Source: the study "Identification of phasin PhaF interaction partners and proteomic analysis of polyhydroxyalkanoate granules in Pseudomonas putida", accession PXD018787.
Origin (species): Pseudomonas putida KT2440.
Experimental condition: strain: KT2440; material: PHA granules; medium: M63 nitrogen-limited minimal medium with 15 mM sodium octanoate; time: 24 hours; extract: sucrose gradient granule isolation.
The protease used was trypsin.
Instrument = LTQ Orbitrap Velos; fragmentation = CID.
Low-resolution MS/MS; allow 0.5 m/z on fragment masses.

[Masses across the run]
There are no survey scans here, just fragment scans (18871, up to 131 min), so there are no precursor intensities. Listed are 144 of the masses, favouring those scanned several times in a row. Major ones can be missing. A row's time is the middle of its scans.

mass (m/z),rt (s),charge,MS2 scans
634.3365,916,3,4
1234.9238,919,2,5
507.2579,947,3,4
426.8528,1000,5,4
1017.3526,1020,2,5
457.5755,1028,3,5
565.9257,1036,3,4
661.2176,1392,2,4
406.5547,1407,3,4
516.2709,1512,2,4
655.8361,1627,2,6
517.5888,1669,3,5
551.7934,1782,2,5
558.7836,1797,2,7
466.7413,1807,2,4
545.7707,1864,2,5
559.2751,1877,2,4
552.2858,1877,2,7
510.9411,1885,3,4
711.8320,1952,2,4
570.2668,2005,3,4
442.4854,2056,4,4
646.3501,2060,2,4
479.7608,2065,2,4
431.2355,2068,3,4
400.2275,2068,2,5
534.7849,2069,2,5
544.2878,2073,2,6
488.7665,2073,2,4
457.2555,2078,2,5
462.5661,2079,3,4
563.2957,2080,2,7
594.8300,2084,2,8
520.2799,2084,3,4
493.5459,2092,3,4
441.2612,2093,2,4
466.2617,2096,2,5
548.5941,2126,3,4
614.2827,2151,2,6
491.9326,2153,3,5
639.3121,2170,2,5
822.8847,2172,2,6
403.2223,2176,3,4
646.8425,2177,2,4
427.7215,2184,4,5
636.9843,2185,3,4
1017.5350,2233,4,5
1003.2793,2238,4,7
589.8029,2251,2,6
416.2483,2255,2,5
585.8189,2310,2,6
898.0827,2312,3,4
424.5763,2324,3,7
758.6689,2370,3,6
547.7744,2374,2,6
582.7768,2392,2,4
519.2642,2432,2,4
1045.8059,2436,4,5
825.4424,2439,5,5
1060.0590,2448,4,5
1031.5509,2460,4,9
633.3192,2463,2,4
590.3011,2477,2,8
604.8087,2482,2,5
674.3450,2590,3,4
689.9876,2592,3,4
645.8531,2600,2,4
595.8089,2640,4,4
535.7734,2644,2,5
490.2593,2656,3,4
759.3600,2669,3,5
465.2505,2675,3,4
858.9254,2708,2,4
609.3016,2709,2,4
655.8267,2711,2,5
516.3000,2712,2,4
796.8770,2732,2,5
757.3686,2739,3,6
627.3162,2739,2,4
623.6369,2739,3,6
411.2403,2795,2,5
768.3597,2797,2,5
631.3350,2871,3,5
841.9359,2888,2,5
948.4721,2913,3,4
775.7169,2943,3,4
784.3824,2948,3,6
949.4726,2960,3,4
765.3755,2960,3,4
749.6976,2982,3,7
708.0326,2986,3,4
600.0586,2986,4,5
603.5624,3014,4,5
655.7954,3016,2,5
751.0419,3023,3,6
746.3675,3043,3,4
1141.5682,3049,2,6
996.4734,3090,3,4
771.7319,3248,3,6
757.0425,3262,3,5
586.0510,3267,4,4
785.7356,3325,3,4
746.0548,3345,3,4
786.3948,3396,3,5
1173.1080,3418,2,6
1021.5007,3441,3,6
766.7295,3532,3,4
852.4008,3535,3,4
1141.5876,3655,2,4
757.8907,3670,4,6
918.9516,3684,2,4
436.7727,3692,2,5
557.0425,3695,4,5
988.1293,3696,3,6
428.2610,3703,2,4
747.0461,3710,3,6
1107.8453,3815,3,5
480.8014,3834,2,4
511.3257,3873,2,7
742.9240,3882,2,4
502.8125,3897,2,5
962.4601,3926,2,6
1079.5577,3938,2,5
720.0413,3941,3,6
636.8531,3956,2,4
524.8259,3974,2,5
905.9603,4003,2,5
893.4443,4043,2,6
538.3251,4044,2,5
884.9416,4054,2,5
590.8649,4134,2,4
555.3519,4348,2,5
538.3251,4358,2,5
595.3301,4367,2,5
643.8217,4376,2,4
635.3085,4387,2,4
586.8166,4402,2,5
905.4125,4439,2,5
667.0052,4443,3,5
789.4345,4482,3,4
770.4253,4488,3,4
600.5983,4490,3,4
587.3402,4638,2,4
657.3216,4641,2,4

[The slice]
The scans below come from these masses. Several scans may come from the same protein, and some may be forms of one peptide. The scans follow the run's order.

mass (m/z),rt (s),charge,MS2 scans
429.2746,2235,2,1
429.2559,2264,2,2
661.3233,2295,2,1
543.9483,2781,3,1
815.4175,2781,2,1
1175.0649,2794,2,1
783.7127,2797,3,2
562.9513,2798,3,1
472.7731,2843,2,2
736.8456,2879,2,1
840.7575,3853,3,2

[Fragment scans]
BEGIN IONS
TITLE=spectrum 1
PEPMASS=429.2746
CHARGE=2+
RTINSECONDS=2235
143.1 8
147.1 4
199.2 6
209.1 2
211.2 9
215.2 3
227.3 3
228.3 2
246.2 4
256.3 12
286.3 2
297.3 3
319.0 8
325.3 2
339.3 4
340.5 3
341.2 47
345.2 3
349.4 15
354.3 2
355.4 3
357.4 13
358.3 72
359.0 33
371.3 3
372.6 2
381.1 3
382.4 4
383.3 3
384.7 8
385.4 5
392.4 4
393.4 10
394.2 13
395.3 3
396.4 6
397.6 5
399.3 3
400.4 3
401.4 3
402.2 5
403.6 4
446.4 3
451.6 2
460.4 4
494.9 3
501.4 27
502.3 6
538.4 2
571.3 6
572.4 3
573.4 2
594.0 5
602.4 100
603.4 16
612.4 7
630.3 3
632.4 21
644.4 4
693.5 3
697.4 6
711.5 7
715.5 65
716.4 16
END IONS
Fragment ions:
ion	m/z
y6	602.4
y7++	358.3
y7	715.5
y3-H2O	341.2
y5	501.4
y7 13C	716.4
y6 13C	603.4
y7-H2O++	349.4
b4	357.4
y8++	394.2
b3	256.3
b2	143.1
b8	711.5
b7	612.4
y5 13C	502.3
y7-H2O	697.4
y2	246.2
y1	147.1
b8-H2O	693.5
ID: AAITAALVK - confident

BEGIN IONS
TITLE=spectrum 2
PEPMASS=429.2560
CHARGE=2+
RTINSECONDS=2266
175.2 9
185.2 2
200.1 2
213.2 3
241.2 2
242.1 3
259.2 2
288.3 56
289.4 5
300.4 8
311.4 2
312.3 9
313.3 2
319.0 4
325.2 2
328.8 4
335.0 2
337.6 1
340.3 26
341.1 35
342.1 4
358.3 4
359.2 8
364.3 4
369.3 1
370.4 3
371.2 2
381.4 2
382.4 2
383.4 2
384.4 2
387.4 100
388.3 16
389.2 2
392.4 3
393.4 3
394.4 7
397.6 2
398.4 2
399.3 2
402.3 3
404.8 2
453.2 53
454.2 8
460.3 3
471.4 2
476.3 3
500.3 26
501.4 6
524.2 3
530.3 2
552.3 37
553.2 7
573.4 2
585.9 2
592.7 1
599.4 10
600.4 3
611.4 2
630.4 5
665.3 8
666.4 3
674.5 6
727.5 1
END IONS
Fragment ions:
ion	m/z
y3	387.4
y2	288.3
b4-H2O	453.2
b5-H2O	552.3
b3-H2O	340.3
y4	500.3
y3 13C	388.3
y5	599.4
y1	175.2
b6-H2O	665.3
b4-H2O 13C	454.2
b5-H2O 13C	553.2
y4 13C	501.4
b3	358.3
b6-H2O 13C	666.4
y5 13C	600.4
y3-NH3	370.4
b2-H2O	241.2
b4	471.4
b2	259.2
ID: EEVIVIR - confident

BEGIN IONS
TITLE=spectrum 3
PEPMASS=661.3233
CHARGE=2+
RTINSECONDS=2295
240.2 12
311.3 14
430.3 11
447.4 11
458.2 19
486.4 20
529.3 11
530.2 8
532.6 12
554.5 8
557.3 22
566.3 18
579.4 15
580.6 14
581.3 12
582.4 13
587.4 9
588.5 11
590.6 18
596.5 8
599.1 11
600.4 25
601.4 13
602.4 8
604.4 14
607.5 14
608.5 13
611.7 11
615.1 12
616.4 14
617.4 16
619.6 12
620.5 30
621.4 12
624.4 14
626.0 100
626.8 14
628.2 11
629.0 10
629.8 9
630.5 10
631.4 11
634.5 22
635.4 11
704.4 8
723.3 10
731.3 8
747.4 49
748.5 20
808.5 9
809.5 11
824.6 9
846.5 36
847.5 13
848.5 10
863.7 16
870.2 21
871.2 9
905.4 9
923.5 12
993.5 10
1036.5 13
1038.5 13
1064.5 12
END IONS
Fragment ions:
ion	m/z
y6	747.4
y7	846.5
y5	600.4
b5-H2O	557.3
y4	486.4
y6 13C	748.5
b4-H2O	458.2
b3-H2O	311.3
y5 13C	601.4
y7 13C	847.5
b2-H2O	240.2
y9	1064.5
y8	993.5
b6-H2O	704.4
ID: EQAFVM(+15.99)NPEIK - confident

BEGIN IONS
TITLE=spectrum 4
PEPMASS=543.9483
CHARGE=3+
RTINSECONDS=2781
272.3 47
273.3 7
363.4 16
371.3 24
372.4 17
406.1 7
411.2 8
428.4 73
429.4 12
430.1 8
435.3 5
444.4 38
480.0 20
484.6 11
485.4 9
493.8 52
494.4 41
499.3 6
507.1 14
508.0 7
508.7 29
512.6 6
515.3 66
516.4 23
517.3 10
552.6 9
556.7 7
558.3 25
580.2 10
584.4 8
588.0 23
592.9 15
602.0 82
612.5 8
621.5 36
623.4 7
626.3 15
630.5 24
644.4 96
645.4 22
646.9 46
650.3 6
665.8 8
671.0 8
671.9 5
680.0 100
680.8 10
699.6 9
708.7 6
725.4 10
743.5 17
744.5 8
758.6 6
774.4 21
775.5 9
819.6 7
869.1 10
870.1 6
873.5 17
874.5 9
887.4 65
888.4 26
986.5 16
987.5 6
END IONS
Fragment ions:
ion	m/z
b13++	680.0
y6	644.4
b11++	602.0
y4	428.4
y5	515.3
b8	887.4
b9++	493.8
y2	272.3
b8++	444.4
b12-H2O++	621.5
b8 13C	888.4
b10++	558.3
y3	371.3
b12++	630.5
y5 13C	516.4
y6 13C	645.4
b7	774.4
y7	743.5
b9	986.5
y7-H2O++	363.4
b11-H2O++	592.9
y4 13C	429.4
b7 13C	775.5
y7 13C	744.5
b13-H2O++	671.0
b9 13C	987.5
b8-H2O++	435.3
ID: AHSVTDYLVESGVPR - probable

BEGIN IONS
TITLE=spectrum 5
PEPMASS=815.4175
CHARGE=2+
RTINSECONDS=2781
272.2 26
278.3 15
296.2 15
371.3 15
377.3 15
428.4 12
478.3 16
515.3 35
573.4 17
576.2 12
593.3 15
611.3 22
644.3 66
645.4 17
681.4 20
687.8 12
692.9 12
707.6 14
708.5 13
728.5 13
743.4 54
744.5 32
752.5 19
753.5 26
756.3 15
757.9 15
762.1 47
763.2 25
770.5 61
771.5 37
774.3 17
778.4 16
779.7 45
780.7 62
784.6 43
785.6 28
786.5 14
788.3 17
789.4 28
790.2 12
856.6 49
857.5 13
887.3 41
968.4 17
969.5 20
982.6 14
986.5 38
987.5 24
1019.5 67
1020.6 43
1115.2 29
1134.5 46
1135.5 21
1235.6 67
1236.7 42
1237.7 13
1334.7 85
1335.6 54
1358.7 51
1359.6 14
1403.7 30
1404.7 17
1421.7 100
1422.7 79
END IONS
The same neutral mass as scan 4, at another charge and at about the same time. Recurring here: scan 4's b8, b9, y2, y3, y4, y5, y6 and y7.
Fragment ions:
ion	m/z
y13	1421.7
y12	1334.7
y13 13C	1422.7
y11	1235.6
y9	1019.5
y6	644.3
y12 13C	1335.6
y7	743.4
b13	1358.7
y8	856.6
y10	1134.5
y9 13C	1020.6
y11 13C	1236.7
b8	887.3
b9	986.5
y5	515.3
y7 13C	744.5
y2	272.2
b9 13C	987.5
b6	611.3
y10 13C	1135.5
b7	774.3
y6 13C	645.4
b9-H2O	968.4
b5-H2O	478.3
b7-H2O	756.3
b3-H2O	278.3
y3	371.3
b6-H2O	593.3
b4-H2O	377.3
b3	296.2
b13 13C	1359.6
b14++	728.5
y8 13C	857.5
y4	428.4
ID: AHSVTDYLVESGVPR - probable

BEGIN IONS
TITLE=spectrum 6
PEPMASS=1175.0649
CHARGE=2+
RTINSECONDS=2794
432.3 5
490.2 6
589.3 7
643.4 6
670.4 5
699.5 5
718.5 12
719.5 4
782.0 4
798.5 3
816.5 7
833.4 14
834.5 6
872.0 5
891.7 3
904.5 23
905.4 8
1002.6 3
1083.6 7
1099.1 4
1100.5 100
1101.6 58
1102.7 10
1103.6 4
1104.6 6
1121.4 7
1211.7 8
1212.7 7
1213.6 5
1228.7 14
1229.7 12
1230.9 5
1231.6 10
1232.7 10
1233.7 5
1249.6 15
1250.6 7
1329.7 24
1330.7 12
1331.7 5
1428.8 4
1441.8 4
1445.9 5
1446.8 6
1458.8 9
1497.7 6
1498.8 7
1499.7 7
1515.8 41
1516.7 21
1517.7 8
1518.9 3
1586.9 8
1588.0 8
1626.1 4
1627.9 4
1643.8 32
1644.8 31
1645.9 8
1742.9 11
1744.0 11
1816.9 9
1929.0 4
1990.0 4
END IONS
Fragment ions:
ion	m/z
y11	1100.5
y11 13C	1101.6
y15	1515.8
y17	1643.8
y17 13C	1644.8
y13	1329.7
y9	904.5
b13	1249.6
y12	1228.7
y8	833.4
y7	718.5
y13 13C	1330.7
y12 13C	1229.7
y18	1742.9
y18 13C	1744.0
b13-H2O	1231.6
y14	1458.8
b19	1816.9
y12-NH3	1211.7
y9 13C	905.4
y16	1586.9
y16 13C	1588.0
b16-NH3	1499.7
y11-NH3	1083.6
y12-NH3 13C	1212.7
b6-H2O	589.3
b13 13C	1250.6
b9	834.5
b12-NH3	1104.6
b5-H2O	490.2
y15-H2O	1497.7
y4	432.3
b15	1445.9
y18++	872.0
y20	1929.0
y7 13C	719.5
b15-NH3	1428.8
y14-NH3	1441.8
b10	891.7
b11-H2O	1002.6
ID: SSFVSVVGAGETQPVADNATAEGR - confident

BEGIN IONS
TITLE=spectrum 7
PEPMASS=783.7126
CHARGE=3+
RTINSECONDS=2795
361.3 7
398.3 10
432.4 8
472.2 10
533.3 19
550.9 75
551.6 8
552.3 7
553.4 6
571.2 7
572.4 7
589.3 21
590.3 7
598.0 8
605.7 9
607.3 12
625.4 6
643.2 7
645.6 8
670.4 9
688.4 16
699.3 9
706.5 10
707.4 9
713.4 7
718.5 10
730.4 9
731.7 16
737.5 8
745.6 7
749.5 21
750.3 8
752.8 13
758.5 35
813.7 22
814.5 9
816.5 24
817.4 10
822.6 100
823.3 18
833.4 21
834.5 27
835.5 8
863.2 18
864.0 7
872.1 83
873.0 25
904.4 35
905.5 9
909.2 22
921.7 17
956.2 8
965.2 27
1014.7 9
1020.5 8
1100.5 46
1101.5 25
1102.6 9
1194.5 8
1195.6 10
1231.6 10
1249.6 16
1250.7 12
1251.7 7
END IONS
Same neutral mass as scan 6, at another charge and at about the same time. Recurring here: that scan's b9, b13, y7, y8, y9, y11 and y18++.
Fragment ions:
ion	m/z
y17++	822.6
y18++	872.1
y11++	550.9
y11	1100.5
y9	904.4
y15++	758.5
y20++	965.2
b9	834.5
y11 13C	1101.5
b9-H2O or b17++	816.5
b19++	909.2
y8	833.4
y15-H2O++	749.5
b6-H2O	589.3
y5	533.3
y19++	921.7
b7-H2O	688.4
b13	1249.6
b6	607.3
b13 13C	1250.7
b7	706.5
y7	718.5
b13-H2O	1231.6
y9 13C	905.5
y21++	1014.7
b9 13C	835.5
b11	1020.5
b12-H2O++	552.3
y3	361.3
b6-H2O 13C	590.3
b13++	625.4
ID: SSFVSVVGAGETQPVADNATAEGR - confident

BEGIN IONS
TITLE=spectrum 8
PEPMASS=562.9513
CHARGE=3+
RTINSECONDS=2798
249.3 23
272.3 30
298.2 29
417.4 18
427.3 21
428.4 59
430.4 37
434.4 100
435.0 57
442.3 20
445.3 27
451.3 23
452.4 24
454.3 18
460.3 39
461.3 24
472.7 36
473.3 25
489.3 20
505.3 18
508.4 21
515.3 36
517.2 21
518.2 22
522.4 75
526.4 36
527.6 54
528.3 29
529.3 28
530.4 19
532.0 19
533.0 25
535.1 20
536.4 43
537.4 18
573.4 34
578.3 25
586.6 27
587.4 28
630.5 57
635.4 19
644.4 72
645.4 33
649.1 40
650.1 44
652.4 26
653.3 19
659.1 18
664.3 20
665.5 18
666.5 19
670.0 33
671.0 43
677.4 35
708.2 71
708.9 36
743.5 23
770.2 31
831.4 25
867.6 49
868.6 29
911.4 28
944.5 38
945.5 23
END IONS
Against scan 4, this peptide measures about 57.01 Da heavier. Shared peaks include scan 4's y2, y4, y5, y6 and y7. Moved by the same mass, divided by the ion's charge: scan 4's b7 to 831.4, b8 to 944.5, b8++ to 472.7, b9++ to 522.4, b11++ to 630.5.
Fragment ions:
ion	m/z
b9++	522.4
y6	644.4
b13++	708.2
y4	428.4
b11++	630.5
b8	944.5
b8++	472.7
y5	515.3
y6 13C	645.4
y2	272.3
b7	831.4
b4	452.4
y7	743.5
b8 13C	945.5
b12++ or y12-H2O++	659.1
ID: (+57.02)-AHSVTDYLVESGVPR - possible or AH(+57.02)SVTDYLVESGVPR - unlikely
Same sequence; the site is what is uncertain.

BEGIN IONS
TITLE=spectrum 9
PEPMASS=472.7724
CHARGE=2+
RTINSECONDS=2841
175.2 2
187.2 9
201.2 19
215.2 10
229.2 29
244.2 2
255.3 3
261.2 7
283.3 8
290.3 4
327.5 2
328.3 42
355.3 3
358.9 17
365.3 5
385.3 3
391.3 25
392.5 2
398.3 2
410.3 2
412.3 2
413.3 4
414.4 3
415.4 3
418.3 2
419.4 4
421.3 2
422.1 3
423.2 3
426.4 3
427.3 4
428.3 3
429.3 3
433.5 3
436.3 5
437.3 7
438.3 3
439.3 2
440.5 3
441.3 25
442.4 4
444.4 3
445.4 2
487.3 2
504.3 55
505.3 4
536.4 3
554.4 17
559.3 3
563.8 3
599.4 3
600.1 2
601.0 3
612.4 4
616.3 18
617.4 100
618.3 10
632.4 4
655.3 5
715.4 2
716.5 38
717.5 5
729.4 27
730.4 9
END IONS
Fragment ions:
ion	m/z
y5	617.4
y4	504.3
b3	328.3
y6	716.5
b2	229.2
b4	441.3
y3	391.3
a2	201.2
b5	554.4
y6++	358.9
y5 13C	618.3
y6 13C	717.5
y4 13C	505.3
b4 13C	442.4
y2	290.3
y5-H2O	599.4
b5-H2O	536.4
y3 13C	392.5
y1	175.2
y4-NH3	487.3
ID: DLVILTDR - confident

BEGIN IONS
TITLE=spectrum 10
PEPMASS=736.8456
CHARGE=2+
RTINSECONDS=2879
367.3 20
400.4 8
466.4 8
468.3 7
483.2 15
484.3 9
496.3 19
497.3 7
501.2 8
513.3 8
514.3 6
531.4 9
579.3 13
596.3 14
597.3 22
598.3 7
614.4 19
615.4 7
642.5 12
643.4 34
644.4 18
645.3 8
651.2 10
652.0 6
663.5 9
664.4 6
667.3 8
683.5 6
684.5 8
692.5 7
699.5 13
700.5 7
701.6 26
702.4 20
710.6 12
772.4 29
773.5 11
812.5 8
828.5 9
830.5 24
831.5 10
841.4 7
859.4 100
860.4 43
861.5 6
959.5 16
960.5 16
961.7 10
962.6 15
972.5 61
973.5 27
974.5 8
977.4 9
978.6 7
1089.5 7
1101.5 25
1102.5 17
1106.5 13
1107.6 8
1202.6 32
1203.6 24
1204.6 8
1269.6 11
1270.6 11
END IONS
Fragment ions:
ion	m/z
y7	859.4
y8	972.5
y7 13C	860.4
y5	643.4
y10	1202.6
y6	772.4
y8 13C	973.5
y9	1101.5
b8	830.5
y10 13C	1203.6
b6-NH3	597.3
y3	367.3
y4	496.3
b6	614.4
y5 13C	644.4
y9 13C	1102.5
b9-NH3	960.5
b9-H2O	959.5
b5-H2O	483.2
b6-H2O	596.3
b10	1106.5
y6 13C	773.5
b11	1269.6
b11 13C	1270.6
b8 13C	831.5
b9	977.4
b5	501.2
b10 13C	1107.6
b8-H2O	812.5
b6 13C	615.4
y7-H2O	841.4
b10-NH3	1089.5
y4 13C	497.3
b9 13C	978.6
b6-NH3 13C	598.3
b7-H2O	683.5
ID: GNVTELSEFEYGK - confident

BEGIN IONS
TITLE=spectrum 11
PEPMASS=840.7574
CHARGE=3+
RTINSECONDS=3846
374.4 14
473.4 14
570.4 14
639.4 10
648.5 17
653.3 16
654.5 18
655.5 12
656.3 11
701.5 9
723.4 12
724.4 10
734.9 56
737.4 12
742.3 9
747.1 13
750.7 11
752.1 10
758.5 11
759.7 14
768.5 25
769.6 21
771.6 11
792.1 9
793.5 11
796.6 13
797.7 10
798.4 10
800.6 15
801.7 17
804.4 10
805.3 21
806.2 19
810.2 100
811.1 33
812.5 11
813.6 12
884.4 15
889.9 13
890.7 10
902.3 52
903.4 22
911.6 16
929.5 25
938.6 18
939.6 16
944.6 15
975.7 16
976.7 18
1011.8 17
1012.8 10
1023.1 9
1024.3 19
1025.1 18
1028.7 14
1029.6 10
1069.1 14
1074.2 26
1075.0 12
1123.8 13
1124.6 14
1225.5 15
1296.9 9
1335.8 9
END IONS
Fragment ions:
ion	m/z
y15++	810.2
b9	902.3
b21++	1074.2
y8	929.5
b9 13C	903.4
y12++	648.5
y19++	1011.8
y8-H2O	911.6
b12	1225.5
b9-H2O	884.4
b6	570.4
y20++	1069.1
y3	374.4
y9	1028.7
y4	473.4
y16++	889.9
b16++	796.6
b22++	1123.8
b15++	747.1
y7-H2O	812.5
y9 13C	1029.6
b8	742.3
y6	701.5
ID: GVQVDAN(+0.98)GC(+57.02)PPEPVAVVEEVVVQK - probable

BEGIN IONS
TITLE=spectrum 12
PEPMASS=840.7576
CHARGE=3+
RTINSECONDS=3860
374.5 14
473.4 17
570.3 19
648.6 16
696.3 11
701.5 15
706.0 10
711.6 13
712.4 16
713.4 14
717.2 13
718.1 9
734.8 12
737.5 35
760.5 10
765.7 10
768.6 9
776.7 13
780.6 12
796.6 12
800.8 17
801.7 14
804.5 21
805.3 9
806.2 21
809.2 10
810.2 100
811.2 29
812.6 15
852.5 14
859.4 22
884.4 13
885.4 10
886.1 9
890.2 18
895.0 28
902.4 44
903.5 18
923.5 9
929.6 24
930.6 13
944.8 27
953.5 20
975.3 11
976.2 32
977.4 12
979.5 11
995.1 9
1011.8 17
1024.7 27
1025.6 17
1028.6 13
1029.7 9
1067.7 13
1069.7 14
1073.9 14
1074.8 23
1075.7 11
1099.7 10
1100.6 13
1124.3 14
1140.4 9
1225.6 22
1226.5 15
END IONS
Same precursor as scan 11 and at about the same time. Shared peaks include scan 11's y4, y6, y8, y9, y12++, y15++, y16++ and y19++.
Fragment ions:
ion	m/z
y15++	810.2
b9	902.4
y18++	976.2
b20++	1024.7
y8	929.6
b12	1225.6
b6	570.3
y16++	890.2
b9 13C	903.5
y19++	1011.8
y4	473.4
y12++	648.6
b12 13C	1226.5
y6	701.5
b14++	711.6
y9	1028.6
y8 13C	930.6
b9-H2O	884.4
b16++	796.6
b19++	975.3
y10	1099.7
y9 13C	1029.7
ID: GVQVDAN(+0.98)GC(+57.02)PPEPVAVVEEVVVQK - probable

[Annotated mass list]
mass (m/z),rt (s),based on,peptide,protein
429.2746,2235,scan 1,AAITAALVK,tsf
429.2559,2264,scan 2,EEVIVIR,OmpA family protein (Q88NT3)
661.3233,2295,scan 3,EQAFVM(+15.99)NPEIK,tsf
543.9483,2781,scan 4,AHSVTDYLVESGVPR,OmpA family protein (Q88NT3)
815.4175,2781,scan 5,AHSVTDYLVESGVPR,OmpA family protein (Q88NT3)
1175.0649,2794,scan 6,SSFVSVVGAGETQPVADNATAEGR,OmpA family protein (Q88NT3)
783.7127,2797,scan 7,SSFVSVVGAGETQPVADNATAEGR,OmpA family protein (Q88NT3)
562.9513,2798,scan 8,(+57.02)-AHSVTDYLVESGVPR (uncertain),"OmpA family protein (Q88NT3), if the peptide is right"
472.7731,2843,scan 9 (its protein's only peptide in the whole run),DLVILTDR,lptA (rests on one peptide)
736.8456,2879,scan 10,GNVTELSEFEYGK,Uncharacterized protein (Q88GM2)
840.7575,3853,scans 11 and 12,GVQVDAN(+0.98)GC(+57.02)PPEPVAVVEEVVVQK,OmpA family protein (Q88NT3)

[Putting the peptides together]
- Scans 1 and 3: 2 peptides of Elongation factor Ts (tsf, Q88MH9). These scans cover residues 2-10 and 233-243 of its 287 residues.
- Scans 2, 4, 5, 6, 7, 11 and 12: 4 peptides of OmpA family protein (PP_1121, Q88NT3). These scans cover residues 92-122 and 180-218 of its 230 residues. Scan 8 may belong here too.